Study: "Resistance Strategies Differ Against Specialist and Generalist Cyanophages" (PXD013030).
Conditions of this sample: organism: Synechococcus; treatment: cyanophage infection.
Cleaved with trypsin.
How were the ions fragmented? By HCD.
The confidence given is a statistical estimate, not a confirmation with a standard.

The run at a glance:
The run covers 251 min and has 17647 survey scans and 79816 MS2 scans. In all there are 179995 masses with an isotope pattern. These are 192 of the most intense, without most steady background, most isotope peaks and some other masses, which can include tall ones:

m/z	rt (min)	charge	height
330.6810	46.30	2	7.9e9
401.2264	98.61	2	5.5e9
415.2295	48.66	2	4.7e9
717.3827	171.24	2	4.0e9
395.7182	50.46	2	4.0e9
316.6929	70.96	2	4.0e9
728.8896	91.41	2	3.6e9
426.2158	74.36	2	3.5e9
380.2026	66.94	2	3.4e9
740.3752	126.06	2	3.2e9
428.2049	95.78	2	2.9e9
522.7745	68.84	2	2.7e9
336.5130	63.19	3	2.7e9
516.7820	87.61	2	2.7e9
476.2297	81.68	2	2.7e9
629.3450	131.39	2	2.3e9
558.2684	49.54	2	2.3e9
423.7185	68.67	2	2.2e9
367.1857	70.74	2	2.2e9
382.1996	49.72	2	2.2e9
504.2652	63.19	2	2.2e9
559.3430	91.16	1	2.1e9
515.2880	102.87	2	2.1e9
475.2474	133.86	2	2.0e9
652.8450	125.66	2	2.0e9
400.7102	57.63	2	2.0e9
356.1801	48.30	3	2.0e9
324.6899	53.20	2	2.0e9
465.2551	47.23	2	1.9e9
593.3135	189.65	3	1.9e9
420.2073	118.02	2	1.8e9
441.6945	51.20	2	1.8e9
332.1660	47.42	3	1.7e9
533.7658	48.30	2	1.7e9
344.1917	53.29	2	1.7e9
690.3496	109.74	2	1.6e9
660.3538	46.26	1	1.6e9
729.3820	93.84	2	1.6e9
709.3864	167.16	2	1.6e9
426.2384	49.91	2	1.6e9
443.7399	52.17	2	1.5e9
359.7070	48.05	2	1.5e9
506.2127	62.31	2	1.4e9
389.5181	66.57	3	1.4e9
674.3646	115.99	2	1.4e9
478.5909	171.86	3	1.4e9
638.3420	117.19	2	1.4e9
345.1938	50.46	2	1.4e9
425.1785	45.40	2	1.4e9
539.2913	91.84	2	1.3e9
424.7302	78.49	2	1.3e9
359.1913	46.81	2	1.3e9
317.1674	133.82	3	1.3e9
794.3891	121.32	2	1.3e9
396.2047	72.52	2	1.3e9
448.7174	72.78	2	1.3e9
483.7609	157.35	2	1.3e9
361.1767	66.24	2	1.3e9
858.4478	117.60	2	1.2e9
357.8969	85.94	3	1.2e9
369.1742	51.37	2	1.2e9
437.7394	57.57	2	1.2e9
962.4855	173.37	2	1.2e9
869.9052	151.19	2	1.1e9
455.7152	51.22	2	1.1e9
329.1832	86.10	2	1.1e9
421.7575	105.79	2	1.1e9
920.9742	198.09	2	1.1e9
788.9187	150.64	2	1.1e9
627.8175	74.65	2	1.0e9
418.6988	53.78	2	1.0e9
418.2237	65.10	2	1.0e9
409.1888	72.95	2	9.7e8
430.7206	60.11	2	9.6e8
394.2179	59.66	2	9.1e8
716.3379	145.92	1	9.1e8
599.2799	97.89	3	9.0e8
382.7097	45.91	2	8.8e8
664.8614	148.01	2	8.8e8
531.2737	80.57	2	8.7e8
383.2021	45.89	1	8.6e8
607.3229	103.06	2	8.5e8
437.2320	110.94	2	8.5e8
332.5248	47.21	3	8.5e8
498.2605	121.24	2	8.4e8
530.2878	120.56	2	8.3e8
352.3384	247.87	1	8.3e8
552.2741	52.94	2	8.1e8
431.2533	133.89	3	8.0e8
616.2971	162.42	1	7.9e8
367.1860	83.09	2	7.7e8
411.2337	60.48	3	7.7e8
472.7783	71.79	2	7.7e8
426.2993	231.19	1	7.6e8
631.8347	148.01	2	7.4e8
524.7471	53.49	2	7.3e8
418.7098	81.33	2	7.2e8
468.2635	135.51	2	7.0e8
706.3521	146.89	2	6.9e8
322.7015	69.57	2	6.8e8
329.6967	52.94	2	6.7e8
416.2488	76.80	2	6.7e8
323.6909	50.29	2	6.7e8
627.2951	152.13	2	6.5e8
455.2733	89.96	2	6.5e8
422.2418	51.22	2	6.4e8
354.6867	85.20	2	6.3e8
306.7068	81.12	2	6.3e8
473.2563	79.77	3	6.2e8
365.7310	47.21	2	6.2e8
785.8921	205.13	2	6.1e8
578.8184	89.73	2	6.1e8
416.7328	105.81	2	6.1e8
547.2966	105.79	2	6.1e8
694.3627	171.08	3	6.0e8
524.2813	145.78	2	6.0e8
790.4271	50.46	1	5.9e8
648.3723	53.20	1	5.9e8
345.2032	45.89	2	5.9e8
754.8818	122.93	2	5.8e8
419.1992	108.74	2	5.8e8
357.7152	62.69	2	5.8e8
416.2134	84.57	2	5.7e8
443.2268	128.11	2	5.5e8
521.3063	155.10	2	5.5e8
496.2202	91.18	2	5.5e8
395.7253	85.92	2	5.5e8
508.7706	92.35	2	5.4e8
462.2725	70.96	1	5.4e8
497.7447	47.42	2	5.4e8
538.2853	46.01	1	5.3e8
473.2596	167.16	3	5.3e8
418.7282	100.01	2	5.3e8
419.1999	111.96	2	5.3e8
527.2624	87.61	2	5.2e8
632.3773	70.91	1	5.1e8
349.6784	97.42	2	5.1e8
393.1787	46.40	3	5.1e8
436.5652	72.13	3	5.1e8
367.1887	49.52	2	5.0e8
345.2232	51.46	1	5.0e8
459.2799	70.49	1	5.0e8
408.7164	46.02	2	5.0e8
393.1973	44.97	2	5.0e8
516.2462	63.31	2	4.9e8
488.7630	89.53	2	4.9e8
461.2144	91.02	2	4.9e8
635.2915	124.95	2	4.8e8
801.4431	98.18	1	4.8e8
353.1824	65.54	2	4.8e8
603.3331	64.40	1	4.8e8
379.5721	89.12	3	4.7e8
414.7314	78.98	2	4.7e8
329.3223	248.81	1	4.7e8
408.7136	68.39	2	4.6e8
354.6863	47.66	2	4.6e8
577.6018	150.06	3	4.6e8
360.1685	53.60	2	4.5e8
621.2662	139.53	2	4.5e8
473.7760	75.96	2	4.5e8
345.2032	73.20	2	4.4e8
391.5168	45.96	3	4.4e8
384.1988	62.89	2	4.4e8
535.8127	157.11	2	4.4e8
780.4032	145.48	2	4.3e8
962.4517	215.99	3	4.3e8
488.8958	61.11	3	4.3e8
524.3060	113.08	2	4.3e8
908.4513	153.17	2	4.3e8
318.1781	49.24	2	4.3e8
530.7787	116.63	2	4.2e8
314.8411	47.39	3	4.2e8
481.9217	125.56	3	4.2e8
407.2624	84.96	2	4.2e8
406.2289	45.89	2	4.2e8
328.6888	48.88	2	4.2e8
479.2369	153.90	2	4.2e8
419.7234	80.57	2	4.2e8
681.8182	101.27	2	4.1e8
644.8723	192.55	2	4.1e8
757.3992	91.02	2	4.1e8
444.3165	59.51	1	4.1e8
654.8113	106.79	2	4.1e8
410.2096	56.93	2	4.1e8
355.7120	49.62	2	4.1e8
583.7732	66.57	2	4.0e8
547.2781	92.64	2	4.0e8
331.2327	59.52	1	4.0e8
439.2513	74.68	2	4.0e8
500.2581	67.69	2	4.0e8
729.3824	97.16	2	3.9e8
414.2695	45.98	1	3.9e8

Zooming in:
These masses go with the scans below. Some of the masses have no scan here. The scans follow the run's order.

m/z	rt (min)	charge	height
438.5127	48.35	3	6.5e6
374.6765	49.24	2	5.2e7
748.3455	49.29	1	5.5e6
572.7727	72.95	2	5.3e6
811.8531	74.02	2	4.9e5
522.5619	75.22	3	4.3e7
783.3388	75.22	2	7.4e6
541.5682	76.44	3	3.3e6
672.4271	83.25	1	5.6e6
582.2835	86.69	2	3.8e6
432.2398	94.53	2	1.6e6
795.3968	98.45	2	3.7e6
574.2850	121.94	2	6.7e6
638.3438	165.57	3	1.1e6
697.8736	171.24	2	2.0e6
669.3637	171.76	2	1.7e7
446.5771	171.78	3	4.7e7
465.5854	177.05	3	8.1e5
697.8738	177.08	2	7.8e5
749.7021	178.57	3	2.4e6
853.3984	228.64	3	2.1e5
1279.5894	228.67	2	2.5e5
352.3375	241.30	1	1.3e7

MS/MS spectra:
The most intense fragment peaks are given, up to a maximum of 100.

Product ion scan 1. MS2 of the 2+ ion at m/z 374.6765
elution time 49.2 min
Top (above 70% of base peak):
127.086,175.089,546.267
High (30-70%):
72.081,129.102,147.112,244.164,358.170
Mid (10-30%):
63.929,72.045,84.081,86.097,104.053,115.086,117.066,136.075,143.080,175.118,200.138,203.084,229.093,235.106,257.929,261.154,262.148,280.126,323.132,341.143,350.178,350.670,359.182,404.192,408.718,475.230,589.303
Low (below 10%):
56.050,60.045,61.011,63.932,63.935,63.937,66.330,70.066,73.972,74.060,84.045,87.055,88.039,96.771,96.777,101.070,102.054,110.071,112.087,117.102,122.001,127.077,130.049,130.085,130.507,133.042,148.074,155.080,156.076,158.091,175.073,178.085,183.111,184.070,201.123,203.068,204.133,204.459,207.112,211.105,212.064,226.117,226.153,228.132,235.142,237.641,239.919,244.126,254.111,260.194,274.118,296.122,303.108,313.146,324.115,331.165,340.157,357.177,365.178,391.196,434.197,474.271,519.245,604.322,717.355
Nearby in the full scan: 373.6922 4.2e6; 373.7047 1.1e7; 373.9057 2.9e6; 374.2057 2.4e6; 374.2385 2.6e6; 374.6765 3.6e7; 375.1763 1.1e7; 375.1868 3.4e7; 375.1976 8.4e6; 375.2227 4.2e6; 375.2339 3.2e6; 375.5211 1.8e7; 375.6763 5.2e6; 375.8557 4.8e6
Proposed peptide: AMAAC(+57.02)PK 99%
Ion assignments: 70.066 (imm P) | 84.081 (imm K-NH3) | 104.053 (imm M) | 129.102 (y1-H2O) | 130.085 (y1-NH3) | 133.042 (imm C(cam)) | 147.112 (y1) | 175.089 (a2) | 203.084 (b2) | 226.153 (y2-H2O) | 244.164 (y2) | 274.118 (b3) | 303.108 (int. AAC(+57.02)) | 404.192 (y3) | 475.230 (y4) | 546.267 (y5)

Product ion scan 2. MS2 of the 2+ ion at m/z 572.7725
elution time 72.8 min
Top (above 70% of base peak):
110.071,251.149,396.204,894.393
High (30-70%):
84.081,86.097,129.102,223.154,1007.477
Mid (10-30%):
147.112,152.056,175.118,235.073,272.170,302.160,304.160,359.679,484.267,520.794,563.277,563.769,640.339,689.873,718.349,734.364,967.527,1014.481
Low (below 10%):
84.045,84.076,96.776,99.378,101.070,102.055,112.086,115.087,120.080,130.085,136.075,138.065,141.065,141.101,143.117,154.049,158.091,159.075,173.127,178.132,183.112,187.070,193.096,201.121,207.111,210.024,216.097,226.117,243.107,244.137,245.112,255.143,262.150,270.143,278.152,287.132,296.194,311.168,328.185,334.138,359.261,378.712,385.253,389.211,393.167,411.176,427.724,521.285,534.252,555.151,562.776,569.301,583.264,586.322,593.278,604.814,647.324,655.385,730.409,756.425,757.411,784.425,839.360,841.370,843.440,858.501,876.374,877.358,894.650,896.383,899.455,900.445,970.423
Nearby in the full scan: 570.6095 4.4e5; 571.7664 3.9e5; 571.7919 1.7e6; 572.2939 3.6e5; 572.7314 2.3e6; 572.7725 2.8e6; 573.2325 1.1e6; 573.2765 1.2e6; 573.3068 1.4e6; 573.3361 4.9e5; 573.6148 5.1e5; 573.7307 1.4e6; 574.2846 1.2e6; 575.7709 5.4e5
Proposed peptide: HLC(+57.02)SLTEER 99%
Ion assignments: 84.045 (imm E-H2O) | 86.097 (imm L/I) | 102.055 (imm E) | 110.071 (imm H) | 112.086 (imm R-NH3) | 158.091 (y1-NH3) | 173.127 (int. SL-CO) | 175.118 (y1) | 183.112 (int. SL-H2O) | 201.121 (int. SL) | 223.154 (a2) | 251.149 (b2) | 287.132 (y2-NH3) | 304.160 (y2) | 393.167 (b3-H2O) | 411.176 (b3) | 534.252 (y4) | 563.769 (prec-H2O²⁺) | 593.278 (b5-H2O) | 734.364 (y6) | 894.393 (y7) | 970.423 (b8) | 1007.477 (y8)

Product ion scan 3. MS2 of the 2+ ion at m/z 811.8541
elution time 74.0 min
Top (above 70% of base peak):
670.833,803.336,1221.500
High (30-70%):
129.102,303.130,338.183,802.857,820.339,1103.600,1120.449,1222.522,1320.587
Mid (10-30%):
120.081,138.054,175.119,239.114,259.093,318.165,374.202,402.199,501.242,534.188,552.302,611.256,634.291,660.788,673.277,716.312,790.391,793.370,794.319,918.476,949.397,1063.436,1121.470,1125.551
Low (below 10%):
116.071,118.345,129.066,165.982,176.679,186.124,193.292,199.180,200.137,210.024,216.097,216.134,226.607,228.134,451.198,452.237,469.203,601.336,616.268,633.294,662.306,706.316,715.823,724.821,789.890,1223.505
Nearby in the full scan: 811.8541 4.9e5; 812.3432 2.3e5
Proposed peptide: SSQVTGNEFGSC(+57.02)H(+57.02)R 75%
Ion assignments: 120.081 (imm F) | 175.119 (y1) | 200.137 (int. QV-CO) | 216.097 (int. SQ) | 228.134 (int. QV) | 303.130 (b3) | 374.202 (a4) | 402.199 (b4) | 611.256 (y10²⁺) | 616.268 (y4) | 660.788 (y11²⁺) | 673.277 (y5) | 715.823 (y12-H2O²⁺) | 716.312 (y12-NH3²⁺) | 724.821 (y12²⁺) | 802.857 (prec-H2O²⁺) | 803.336 (prec-NH3²⁺) | 820.339 (y6) | 949.397 (y7) | 1063.436 (y8) | 1120.449 (y9) | 1221.500 (y10) | 1320.587 (y11)

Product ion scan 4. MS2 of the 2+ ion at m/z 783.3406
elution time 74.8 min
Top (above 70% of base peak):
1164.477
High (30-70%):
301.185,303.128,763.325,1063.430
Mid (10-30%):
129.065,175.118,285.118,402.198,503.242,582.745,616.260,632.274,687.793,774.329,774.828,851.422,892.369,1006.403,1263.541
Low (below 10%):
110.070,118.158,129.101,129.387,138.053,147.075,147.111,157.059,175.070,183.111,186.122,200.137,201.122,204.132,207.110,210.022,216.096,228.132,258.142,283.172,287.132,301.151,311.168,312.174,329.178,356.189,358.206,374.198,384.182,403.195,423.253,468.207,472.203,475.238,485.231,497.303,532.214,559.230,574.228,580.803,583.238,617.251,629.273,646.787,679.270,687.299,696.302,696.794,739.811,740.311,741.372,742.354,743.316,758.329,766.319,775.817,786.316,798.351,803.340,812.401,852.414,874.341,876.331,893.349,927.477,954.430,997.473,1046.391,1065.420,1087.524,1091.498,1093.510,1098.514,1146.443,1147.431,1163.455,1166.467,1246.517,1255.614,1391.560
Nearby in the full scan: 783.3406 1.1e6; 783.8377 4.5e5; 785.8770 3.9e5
Proposed peptide: SSQVTGNEFGSC(+57.02)HR 99%
Ion assignments: 110.070 (imm H) | 147.075 (a2) | 157.059 (b2-H2O) | 175.070 (b2) | 175.118 (y1) | 183.111 (int. VT-H2O) | 200.137 (int. QV-CO) | 201.122 (int. VT) | 216.096 (int. SQ) | 228.132 (int. QV) | 258.142 (int. VTG) | 285.118 (b3-H2O) | 303.128 (b3) | 311.168 (int. QVT-H2O) | 312.174 (y2) | 329.178 (int. QVT) | 374.198 (a4) | 384.182 (b4-H2O) | 402.198 (b4) | 472.203 (y3) | 485.231 (b5-H2O) | 503.242 (b5) | 532.214 (y9²⁺) | 559.230 (y4) | 574.228 (y10-NH3²⁺) | 582.745 (y10²⁺) | 616.260 (y5) | 632.274 (y11²⁺) | 687.299 (y12-H2O²⁺) | 687.793 (y12-NH3²⁺) | 696.302 (y12²⁺) | 739.811 (y13²⁺) | 763.325 (y6) | 774.329 (prec-H2O²⁺) | 774.828 (prec-NH3²⁺) | 786.316 (b8-NH3) | 803.340 (b8) | 874.341 (y7-H2O) | 892.369 (y7) | 1006.403 (y8) | 1046.391 (y9-NH3) | 1063.430 (y9) | 1146.443 (y10-H2O) | 1147.431 (y10-NH3) | 1164.477 (y10) | 1246.517 (y11-NH3) | 1263.541 (y11) | 1391.560 (b13)

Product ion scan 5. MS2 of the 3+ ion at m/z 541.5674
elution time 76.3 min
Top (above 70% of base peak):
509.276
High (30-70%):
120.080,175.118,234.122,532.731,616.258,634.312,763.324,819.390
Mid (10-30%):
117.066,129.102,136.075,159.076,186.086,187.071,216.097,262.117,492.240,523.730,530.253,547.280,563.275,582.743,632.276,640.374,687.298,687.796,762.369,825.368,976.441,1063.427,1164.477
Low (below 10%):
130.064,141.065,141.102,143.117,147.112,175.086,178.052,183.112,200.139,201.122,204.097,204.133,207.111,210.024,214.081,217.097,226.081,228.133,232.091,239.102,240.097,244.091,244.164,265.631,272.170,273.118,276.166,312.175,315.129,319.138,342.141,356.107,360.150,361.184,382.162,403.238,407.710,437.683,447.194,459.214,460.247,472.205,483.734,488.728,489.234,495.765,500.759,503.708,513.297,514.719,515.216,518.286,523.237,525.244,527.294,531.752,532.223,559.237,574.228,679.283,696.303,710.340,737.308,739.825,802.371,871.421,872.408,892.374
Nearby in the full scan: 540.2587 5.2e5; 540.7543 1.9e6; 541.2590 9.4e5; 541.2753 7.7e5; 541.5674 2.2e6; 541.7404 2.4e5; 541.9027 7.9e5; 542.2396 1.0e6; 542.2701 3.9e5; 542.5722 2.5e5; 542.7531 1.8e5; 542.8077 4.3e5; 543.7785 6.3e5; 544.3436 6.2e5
Against scan 4, this peptide measures about 57.01 Da heavier. Shared peaks include scan 4's y7, y9, y9²⁺, y10, y10²⁺, y11²⁺, y12²⁺ and y13²⁺. Moved by the same mass: scan 4's b3 to 360.150, b4 to 459.214.
Proposed peptide: (+57.02)-SSQVTGNEFGSC(+57.02)HR 80%
Ion assignments: 117.066 (a1) | 120.080 (imm F) | 175.118 (y1) | 204.097 (a2) | 214.081 (b2-H2O) | 232.091 (b2) | 273.118 (int. TGN) | 312.175 (y2) | 342.141 (b3-H2O) | 360.150 (b3) | 382.162 (y6²⁺) | 437.683 (y7-H2O²⁺) | 459.214 (b4) | 472.205 (y3) | 503.708 (y8²⁺) | 532.223 (y9²⁺) | 559.237 (y4) | 574.228 (y10-NH3²⁺) | 582.743 (y10²⁺) | 616.258 (y5) | 632.276 (y11²⁺) | 687.298 (y12-H2O²⁺) | 687.796 (y12-NH3²⁺) | 696.303 (y12²⁺) | 739.825 (y13²⁺) | 763.324 (y6) | 892.374 (y7) | 1063.427 (y9) | 1164.477 (y10)

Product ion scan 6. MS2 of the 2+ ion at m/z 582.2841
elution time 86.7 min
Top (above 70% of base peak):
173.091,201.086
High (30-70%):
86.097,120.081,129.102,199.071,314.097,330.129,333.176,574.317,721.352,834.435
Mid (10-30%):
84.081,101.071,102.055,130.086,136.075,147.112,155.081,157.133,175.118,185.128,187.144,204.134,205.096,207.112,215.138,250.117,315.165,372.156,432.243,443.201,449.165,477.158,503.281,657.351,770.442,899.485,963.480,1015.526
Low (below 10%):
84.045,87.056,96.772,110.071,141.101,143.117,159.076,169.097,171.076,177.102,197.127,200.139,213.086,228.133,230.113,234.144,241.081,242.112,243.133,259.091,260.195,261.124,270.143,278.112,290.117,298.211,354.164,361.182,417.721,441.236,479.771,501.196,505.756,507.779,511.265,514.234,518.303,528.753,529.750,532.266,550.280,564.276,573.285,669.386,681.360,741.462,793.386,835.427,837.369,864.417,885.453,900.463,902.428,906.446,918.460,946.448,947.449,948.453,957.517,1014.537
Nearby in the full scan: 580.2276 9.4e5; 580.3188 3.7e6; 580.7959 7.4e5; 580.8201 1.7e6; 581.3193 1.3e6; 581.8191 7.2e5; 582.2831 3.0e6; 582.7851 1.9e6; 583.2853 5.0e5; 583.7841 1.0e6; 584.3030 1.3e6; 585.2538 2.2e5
Proposed peptide: AEELM(+15.99)AAVE(+57.02)K 75%
Ion assignments: 84.045 (imm E-H2O) | 84.081 (imm K-NH3) | 86.097 (imm L/I) | 102.055 (imm E) | 129.102 (y1-H2O) | 130.086 (y1-NH3) | 147.112 (y1) | 173.091 (a2) | 201.086 (b2) | 215.138 (int. EL-CO) | 241.081 (int. EE-H2O) | 243.133 (int. EL) | 259.091 (int. EE) | 261.124 (int. LM(+15.99)) | 290.117 (int. M(+15.99)AA) | 315.165 (y2-H2O) | 330.129 (b3) | 333.176 (y2) | 361.182 (y6²⁺) | 417.721 (y7²⁺) | 432.243 (y3) | 503.281 (y4) | 550.280 (prec-CH4SO²⁺) | 574.317 (y5) | 657.351 (y6-CH4SO) | 721.352 (y6) | 770.442 (y7-CH4SO) | 834.435 (y7) | 899.485 (y8-CH4SO) | 946.448 (y8-NH3) | 963.480 (y8)

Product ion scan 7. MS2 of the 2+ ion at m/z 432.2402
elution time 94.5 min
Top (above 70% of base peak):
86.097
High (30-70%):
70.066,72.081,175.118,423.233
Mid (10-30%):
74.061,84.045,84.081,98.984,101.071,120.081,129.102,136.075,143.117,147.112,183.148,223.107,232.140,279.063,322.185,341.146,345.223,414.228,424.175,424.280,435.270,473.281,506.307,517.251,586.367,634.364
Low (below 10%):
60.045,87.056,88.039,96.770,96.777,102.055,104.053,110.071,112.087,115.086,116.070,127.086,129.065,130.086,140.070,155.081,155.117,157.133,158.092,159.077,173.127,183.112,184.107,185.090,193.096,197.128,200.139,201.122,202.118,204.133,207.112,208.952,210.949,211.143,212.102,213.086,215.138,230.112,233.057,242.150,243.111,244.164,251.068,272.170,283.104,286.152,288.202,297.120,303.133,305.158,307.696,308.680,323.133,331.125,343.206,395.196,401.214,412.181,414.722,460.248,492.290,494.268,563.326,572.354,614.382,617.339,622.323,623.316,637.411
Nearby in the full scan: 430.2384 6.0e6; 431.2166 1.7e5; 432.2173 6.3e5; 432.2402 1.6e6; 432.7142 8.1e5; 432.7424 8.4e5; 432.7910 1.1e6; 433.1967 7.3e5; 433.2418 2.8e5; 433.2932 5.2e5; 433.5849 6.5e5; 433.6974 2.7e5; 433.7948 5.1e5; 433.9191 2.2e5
Proposed peptide: GALQVGYR 65%; else IDQAFIR with an M+1 precursor 10%
Ion assignments (top candidate): 72.081 (imm V) | 84.045 (imm Q-NH3) | 86.097 (imm L/I) | 101.071 (a2) | 112.087 (imm R-NH3) | 129.065 (b2) | 136.075 (imm Y) | 158.092 (y1-NH3) | 175.118 (y1) | 242.150 (b3) | 395.196 (y3) | 423.233 (prec-H2O²⁺) | 494.268 (y4) | 622.323 (y5)

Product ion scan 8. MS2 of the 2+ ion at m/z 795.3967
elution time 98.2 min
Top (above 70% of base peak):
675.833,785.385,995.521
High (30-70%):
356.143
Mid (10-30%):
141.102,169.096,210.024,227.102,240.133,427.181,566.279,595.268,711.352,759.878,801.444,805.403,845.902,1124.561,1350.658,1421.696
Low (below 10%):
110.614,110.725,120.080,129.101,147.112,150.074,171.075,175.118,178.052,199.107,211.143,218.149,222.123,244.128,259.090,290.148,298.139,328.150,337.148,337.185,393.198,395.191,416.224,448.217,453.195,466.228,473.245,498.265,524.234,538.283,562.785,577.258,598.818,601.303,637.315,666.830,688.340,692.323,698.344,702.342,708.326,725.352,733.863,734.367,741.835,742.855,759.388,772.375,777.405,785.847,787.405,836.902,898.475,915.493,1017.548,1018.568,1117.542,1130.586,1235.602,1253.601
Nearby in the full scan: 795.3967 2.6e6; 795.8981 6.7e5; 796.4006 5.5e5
Proposed peptide: APAPEEPIPSQGPSGR 99%
Ion assignments: 141.102 (a2) | 169.096 (b2) | 175.118 (y1) | 199.107 (int. PE-CO) | 211.143 (int. PI) | 222.123 (b3-H2O) | 227.102 (int. PE) | 240.133 (b3) | 259.090 (int. EE) | 298.139 (int. APE) | 337.185 (b4) | 356.143 (int. PEE) | 393.198 (y8²⁺) | 395.191 (int. PAPE) | 416.224 (y4) | 427.181 (int. APEE) | 448.217 (b5-H2O) | 453.195 (int. PEEP) | 466.228 (b5) | 473.245 (y5) | 498.265 (y10²⁺) | 524.234 (int. PAPEE) | 562.785 (y11²⁺) | 566.279 (int. PEEPI) | 577.258 (b6-H2O) | 595.268 (b6) | 601.303 (y6) | 666.830 (y13-H2O²⁺) | 675.833 (y13²⁺) | 688.340 (y7) | 692.323 (b7) | 702.342 (y14-H2O²⁺) | 711.352 (y14²⁺) | 759.878 (y15²⁺) | 777.405 (a8) | 785.385 (y8) | 805.403 (b8) | 898.475 (y9) | 995.521 (y10) | 1117.542 (b11) | 1124.561 (y11) | 1235.602 (y12-H2O) | 1253.601 (y12) | 1350.658 (y13) | 1421.696 (y14)

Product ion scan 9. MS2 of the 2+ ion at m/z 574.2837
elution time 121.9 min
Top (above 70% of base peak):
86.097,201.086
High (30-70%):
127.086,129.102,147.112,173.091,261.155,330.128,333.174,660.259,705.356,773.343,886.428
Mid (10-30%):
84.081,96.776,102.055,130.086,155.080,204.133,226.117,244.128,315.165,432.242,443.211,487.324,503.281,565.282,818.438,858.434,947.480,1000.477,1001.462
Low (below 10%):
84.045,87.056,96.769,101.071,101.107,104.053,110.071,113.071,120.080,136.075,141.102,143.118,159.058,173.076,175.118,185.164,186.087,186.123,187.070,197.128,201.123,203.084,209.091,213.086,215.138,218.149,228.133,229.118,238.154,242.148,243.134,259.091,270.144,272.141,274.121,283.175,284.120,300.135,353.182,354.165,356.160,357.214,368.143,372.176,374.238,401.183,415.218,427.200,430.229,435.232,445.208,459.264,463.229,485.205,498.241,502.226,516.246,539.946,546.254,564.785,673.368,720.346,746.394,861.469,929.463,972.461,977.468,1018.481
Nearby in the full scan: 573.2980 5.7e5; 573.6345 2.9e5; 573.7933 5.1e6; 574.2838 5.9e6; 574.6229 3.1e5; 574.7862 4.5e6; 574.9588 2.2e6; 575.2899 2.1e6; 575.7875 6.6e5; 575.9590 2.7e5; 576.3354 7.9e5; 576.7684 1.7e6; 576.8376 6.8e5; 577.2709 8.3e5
Proposed peptide: AEELMAAVE(+57.02)K 90%
Ion assignments: 84.045 (imm E-H2O) | 84.081 (imm K-NH3) | 86.097 (imm L/I) | 101.107 (imm K) | 102.055 (imm E) | 104.053 (imm M) | 129.102 (y1-H2O) | 130.086 (y1-NH3) | 147.112 (y1) | 173.091 (a2) | 201.086 (b2) | 203.084 (int. MA) | 215.138 (int. EL-CO) | 242.148 (int. AAV) | 243.134 (int. EL) | 259.091 (int. EE) | 274.121 (int. MAA) | 315.165 (y2-H2O) | 330.128 (b3) | 333.174 (y2) | 353.182 (y6²⁺) | 354.165 (int. EEL-H2O) | 372.176 (int. EEL) | 415.218 (y3-NH3) | 432.242 (y3) | 443.211 (b4) | 445.208 (int. ELMA) | 503.281 (y4) | 565.282 (prec-H2O²⁺) | 705.356 (y6) | 818.438 (y7) | 929.463 (y8-H2O) | 947.480 (y8) | 1001.462 (b9)

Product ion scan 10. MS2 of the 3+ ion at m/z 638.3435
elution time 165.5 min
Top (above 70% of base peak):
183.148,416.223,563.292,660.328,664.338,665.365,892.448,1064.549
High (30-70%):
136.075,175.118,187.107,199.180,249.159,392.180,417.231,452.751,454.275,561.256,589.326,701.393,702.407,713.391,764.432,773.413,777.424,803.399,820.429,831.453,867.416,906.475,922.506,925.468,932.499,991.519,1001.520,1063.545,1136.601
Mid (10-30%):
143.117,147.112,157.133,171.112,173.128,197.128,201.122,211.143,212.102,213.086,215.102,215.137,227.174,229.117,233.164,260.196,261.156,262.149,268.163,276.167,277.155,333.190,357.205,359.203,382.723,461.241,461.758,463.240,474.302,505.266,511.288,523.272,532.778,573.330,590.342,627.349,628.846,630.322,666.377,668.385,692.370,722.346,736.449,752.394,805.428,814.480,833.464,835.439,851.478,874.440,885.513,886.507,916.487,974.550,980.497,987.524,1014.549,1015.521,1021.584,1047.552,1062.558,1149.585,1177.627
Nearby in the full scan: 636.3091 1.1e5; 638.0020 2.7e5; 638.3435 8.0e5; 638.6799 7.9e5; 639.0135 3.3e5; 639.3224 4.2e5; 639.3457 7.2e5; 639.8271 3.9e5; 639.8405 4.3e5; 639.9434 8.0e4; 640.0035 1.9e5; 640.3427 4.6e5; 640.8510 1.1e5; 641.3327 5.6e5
Proposed peptide: LLDHNVQLLDYSQLNK 90%
Ion assignments: 136.075 (imm Y) | 147.112 (y1) | 199.180 (a2) | 227.174 (b2) | 261.156 (y2) | 589.326 (y5) | 692.370 (b6) | 752.394 (y6) | 803.399 (b7-NH3) | 820.429 (b7) | 867.416 (y7) | 916.487 (b8-NH3) | 980.497 (y8)

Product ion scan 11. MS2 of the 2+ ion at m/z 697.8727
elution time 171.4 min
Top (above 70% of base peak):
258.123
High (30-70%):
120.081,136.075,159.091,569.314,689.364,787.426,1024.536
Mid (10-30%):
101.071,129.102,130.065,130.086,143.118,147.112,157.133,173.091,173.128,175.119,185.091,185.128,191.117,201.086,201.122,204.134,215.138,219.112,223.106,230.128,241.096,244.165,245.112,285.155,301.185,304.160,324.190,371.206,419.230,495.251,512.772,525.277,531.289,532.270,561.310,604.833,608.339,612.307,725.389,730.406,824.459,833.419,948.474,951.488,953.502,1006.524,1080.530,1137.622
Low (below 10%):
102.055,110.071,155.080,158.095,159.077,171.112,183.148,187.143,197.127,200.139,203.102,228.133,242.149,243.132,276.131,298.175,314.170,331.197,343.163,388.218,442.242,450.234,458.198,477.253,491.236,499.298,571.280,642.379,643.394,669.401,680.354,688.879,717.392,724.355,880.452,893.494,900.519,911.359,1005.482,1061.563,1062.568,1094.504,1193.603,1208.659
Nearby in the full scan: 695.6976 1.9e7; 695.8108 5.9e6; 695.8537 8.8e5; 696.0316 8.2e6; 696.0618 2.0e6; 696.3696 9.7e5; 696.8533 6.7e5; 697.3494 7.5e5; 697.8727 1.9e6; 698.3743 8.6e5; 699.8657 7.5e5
Proposed peptide: WAIAEVLSH(+57.02)SPK 75%
Ion assignments: 102.055 (imm E) | 110.071 (imm H) | 129.102 (y1-H2O) | 130.086 (y1-NH3) | 147.112 (y1) | 159.091 (imm W) | 230.128 (a2) | 244.165 (y2) | 258.123 (b2) | 314.170 (y3-NH3) | 331.197 (y3) | 371.206 (b3) | 442.242 (b4) | 477.253 (y8²⁺) | 512.772 (y9²⁺) | 525.277 (y4) | 569.314 (y10²⁺) | 571.280 (b5) | 604.833 (y11²⁺) | 612.307 (y5) | 689.364 (prec-NH3²⁺) | 725.389 (y6) | 824.459 (y7) | 953.502 (y8) | 1006.524 (y9-H2O) | 1024.536 (y9) | 1137.622 (y10) | 1208.659 (y11)

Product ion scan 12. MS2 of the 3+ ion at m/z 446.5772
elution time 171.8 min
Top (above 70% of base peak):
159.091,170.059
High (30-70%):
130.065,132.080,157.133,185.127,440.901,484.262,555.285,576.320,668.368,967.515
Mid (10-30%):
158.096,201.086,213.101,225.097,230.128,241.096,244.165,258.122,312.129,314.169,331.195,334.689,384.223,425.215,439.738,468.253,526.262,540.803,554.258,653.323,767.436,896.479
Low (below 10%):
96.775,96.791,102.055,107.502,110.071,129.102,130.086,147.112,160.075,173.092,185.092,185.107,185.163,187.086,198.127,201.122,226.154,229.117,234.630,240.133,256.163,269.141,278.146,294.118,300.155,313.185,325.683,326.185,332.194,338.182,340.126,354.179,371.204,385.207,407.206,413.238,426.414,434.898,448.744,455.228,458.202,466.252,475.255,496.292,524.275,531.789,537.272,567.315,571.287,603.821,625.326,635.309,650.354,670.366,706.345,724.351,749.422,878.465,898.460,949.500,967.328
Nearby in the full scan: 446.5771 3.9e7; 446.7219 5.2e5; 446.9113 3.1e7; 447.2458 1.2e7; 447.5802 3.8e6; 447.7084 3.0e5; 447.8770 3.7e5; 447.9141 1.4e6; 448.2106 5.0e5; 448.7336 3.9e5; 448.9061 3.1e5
Proposed peptide: WAIAEVLSHSPK 99%
Ion assignments: 102.055 (imm E) | 110.071 (imm H) | 129.102 (y1-H2O) | 130.086 (y1-NH3) | 147.112 (y1) | 157.133 (int. AI-CO) | 159.091 (imm W) | 173.092 (int. AE-CO) | 185.092 (int. SP) | 185.127 (int. AI) | 201.086 (int. AE) | 201.122 (int. LS) | 225.097 (int. SH) | 226.154 (y2-H2O) | 229.117 (int. EV) | 230.128 (a2) | 234.630 (y4²⁺) | 244.165 (y2) | 256.163 (int. AIA) | 258.122 (b2) | 269.141 (y5-H2O²⁺) | 278.146 (y5²⁺) | 294.118 (int. SHS-H2O) | 300.155 (int. AEV) | 312.129 (int. SHS) | 313.185 (y3-H2O) | 314.169 (y3-NH3) | 325.683 (y6-H2O²⁺) | 331.195 (y3) | 334.689 (y6²⁺) | 338.182 (int. LSH) | 371.204 (b3) | 384.223 (y7²⁺) | 385.207 (int. AIAE) | 413.238 (int. IAEV) | 425.215 (int. LSHS) | 439.738 (y8-H2O²⁺) | 440.901 (prec-NH3³⁺) | 448.744 (y8²⁺) | 468.253 (y4) | 475.255 (y9-H2O²⁺) | 484.262 (y9²⁺) | 537.272 (y5-H2O) | 540.803 (y10²⁺) | 555.285 (y5) | 567.315 (y11-H2O²⁺) | 571.287 (b5) | 576.320 (y11²⁺) | 650.354 (y6-H2O) | 668.368 (y6) | 749.422 (y7-H2O) | 767.436 (y7) | 878.465 (y8-H2O) | 896.479 (y8) | 949.500 (y9-H2O) | 967.515 (y9)

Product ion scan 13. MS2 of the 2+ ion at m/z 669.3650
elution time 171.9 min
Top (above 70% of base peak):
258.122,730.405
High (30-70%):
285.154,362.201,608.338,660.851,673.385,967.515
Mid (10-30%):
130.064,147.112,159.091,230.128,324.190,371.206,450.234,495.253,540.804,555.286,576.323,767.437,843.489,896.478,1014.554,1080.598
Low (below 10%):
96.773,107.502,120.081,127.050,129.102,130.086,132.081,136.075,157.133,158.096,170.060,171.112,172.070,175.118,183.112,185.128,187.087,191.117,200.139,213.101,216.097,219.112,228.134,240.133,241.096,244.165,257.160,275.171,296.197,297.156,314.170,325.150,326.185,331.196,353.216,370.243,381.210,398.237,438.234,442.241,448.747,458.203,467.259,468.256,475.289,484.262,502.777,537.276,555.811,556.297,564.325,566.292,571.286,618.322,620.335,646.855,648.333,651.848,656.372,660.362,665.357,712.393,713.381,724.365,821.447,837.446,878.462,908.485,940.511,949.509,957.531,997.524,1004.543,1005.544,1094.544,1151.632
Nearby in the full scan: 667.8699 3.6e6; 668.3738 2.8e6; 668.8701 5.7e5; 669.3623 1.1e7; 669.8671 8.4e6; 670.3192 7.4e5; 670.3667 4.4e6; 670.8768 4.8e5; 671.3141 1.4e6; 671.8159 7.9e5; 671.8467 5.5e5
Same neutral mass as scan 12, in a different charge state and at about the same time. The peaks in common include that scan's y5, y7, y8, y8²⁺, y9, y9²⁺, y10²⁺ and y11²⁺.
Proposed peptide: WAIAEVLSHSPK 99%
Ion assignments: 129.102 (y1-H2O) | 130.086 (y1-NH3) | 147.112 (y1) | 157.133 (int. AI-CO) | 159.091 (imm W) | 185.128 (int. AI) | 230.128 (a2) | 244.165 (y2) | 258.122 (b2) | 314.170 (y3-NH3) | 331.196 (y3) | 371.206 (b3) | 442.241 (b4) | 448.747 (y8²⁺) | 468.256 (y4) | 484.262 (y9²⁺) | 537.276 (y5-H2O) | 540.804 (y10²⁺) | 555.286 (y5) | 571.286 (b5) | 576.323 (y11²⁺) | 660.362 (prec-H2O²⁺) | 660.851 (prec-NH3²⁺) | 767.437 (y7) | 878.462 (y8-H2O) | 896.478 (y8) | 949.509 (y9-H2O) | 967.515 (y9) | 1080.598 (y10) | 1151.632 (y11)

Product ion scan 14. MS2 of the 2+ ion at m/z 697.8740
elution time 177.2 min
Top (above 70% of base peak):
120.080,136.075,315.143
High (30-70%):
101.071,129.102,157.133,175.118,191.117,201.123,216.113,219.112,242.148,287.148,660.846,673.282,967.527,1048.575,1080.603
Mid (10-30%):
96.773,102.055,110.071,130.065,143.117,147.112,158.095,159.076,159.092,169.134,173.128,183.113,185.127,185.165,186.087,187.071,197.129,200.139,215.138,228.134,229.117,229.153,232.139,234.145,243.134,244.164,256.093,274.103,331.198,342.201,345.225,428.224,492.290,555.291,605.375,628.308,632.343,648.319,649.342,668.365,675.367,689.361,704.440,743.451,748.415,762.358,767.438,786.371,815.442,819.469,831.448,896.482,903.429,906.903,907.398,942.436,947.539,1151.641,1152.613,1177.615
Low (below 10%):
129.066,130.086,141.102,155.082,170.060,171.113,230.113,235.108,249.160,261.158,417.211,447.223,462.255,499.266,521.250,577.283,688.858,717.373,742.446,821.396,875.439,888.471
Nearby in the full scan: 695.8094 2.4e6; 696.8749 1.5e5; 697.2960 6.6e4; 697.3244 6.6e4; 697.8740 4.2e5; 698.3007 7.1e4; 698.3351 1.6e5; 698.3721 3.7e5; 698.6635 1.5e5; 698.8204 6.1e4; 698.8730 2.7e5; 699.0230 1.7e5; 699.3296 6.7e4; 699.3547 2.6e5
Relative to scan 13, the neutral mass is about 57.02 Da heavier. The peaks in common include scan 13's y2, y3, y5, y7, y8, y9, y10 and y11. Moved by the same mass: scan 13's b2 to 315.143, b3 to 428.224, b4 to 499.266, b5 to 628.308.
Proposed peptide: (+57.02)-WAIAEVLSHSPK 90%
Ion assignments: 102.055 (imm E) | 110.071 (imm H) | 129.102 (y1-H2O) | 130.086 (y1-NH3) | 147.112 (y1) | 159.092 (imm W) | 216.113 (a1) | 244.164 (y2) | 287.148 (a2) | 315.143 (b2) | 331.198 (y3) | 342.201 (int. EVL) | 428.224 (b3) | 499.266 (b4) | 555.291 (y5) | 628.308 (b5) | 668.365 (y6) | 688.858 (prec-H2O²⁺) | 689.361 (prec-NH3²⁺) | 767.438 (y7) | 896.482 (y8) | 967.527 (y9) | 1080.603 (y10) | 1151.641 (y11)

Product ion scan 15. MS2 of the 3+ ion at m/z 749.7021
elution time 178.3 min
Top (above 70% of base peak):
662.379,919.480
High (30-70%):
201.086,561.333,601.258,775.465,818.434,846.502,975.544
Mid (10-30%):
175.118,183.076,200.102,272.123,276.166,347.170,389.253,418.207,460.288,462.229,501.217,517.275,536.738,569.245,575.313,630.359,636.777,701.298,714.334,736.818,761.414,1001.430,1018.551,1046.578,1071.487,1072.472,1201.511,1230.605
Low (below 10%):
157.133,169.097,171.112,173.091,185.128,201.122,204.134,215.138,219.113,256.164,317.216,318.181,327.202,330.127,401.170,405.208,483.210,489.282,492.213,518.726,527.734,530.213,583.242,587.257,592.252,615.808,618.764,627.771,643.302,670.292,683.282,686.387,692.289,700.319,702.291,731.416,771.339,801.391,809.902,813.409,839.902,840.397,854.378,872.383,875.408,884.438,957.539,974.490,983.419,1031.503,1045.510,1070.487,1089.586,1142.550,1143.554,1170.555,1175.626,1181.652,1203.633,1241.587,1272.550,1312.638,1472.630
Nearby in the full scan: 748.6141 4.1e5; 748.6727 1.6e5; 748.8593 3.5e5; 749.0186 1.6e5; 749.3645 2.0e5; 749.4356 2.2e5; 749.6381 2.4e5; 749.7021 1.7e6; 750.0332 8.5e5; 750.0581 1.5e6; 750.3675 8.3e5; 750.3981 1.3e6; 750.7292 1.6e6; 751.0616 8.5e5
Proposed peptide: AC(+57.02)THVTTTEAEAEALTTAITR 99%
Ion assignments: 157.133 (int. AL-CO) | 173.091 (int. TA) | 175.118 (y1) | 183.076 (int. EA-H2O) | 185.128 (int. AL) | 201.086 (int. EA) | 201.122 (int. VT) | 215.138 (int. LT) | 272.123 (int. AEA) | 276.166 (y2) | 330.127 (int. EAE) | 389.253 (y3) | 460.288 (y4) | 492.213 (b9-H2O²⁺) | 501.217 (b9²⁺) | 527.734 (b10-H2O²⁺) | 536.738 (b10²⁺) | 561.333 (y5) | 569.245 (b5) | 592.252 (b11-H2O²⁺) | 601.258 (b11²⁺) | 627.771 (b12-H2O²⁺) | 636.777 (b12²⁺) | 662.379 (y6) | 670.292 (b6) | 692.289 (b13-H2O²⁺) | 701.298 (b13²⁺) | 736.818 (b14²⁺) | 771.339 (b7) | 775.465 (y7) | 846.502 (y8) | 854.378 (b8-H2O) | 872.383 (b8) | 957.539 (y9-H2O) | 975.544 (y9) | 983.419 (b9-H2O) | 1001.430 (b9) | 1046.578 (y10) | 1072.472 (b10) | 1175.626 (y11) | 1201.511 (b11) | 1272.550 (b12) | 1472.630 (b14)

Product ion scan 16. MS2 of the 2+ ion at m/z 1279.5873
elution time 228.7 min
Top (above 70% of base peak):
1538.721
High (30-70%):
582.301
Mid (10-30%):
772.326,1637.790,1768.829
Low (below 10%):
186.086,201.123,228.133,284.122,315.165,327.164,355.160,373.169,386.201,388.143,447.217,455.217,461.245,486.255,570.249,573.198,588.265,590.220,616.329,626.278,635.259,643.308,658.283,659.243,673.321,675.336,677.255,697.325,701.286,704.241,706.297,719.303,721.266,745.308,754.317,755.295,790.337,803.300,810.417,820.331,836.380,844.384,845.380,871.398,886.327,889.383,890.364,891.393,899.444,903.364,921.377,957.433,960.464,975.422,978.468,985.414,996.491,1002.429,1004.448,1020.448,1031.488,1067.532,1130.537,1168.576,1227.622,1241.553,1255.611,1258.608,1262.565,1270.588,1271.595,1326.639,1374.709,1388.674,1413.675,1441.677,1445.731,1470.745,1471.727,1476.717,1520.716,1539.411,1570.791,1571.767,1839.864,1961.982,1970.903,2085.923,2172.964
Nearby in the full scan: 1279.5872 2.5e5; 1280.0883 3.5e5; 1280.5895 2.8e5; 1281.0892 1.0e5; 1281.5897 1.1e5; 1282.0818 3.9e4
Proposed peptide: SINASDMAMVPDASTAWIDPFYR 99%
Ion assignments: 186.086 (int. NA) | 201.123 (b2) | 228.133 (int. IN) | 284.122 (int. PDA) | 315.165 (b3) | 386.201 (b4) | 388.143 (int. NASD) | 570.249 (b6-H2O) | 582.301 (y4) | 588.265 (b6) | 697.325 (y5) | 701.286 (b7-H2O) | 719.303 (b7) | 772.326 (b8-H2O) | 790.337 (b8) | 810.417 (y6) | 903.364 (b9-H2O) | 921.377 (b9) | 996.491 (y7) | 1002.429 (b10-H2O) | 1020.448 (b10) | 1067.532 (y8) | 1168.576 (y9) | 1255.611 (y10) | 1270.588 (prec-H2O²⁺) | 1326.639 (y11) | 1441.677 (y12) | 1520.716 (y13-H2O) | 1538.721 (y13) | 1637.790 (y14) | 1768.829 (y15) | 1839.864 (y16) | 1970.903 (y17) | 2085.923 (y18) | 2172.964 (y19)

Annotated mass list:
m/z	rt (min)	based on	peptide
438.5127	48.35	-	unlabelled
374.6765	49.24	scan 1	AMAAC(+57.02)PK
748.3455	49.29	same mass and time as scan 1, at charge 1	AMAAC(+57.02)PK
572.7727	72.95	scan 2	HLC(+57.02)SLTEER
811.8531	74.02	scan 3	SSQVTGNEFGSC(+57.02)H(+57.02)R (uncertain)
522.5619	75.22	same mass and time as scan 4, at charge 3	SSQVTGNEFGSC(+57.02)HR
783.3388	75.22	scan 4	SSQVTGNEFGSC(+57.02)HR
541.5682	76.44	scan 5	(+57.02)-SSQVTGNEFGSC(+57.02)HR (uncertain)
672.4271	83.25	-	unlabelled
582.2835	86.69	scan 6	AEELM(+15.99)AAVE(+57.02)K (uncertain)
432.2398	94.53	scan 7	GALQVGYR (uncertain)
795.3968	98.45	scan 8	APAPEEPIPSQGPSGR
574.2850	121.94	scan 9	AEELMAAVE(+57.02)K
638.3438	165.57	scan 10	LLDHNVQLLDYSQLNK
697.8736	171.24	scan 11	WAIAEVLSH(+57.02)SPK (uncertain)
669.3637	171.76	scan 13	WAIAEVLSHSPK
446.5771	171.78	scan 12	WAIAEVLSHSPK
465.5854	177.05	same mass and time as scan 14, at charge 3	(+57.02)-WAIAEVLSHSPK
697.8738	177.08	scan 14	(+57.02)-WAIAEVLSHSPK
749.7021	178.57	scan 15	AC(+57.02)THVTTTEAEAEALTTAITR
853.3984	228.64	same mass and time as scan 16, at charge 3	SINASDMAMVPDASTAWIDPFYR
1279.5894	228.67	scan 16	SINASDMAMVPDASTAWIDPFYR
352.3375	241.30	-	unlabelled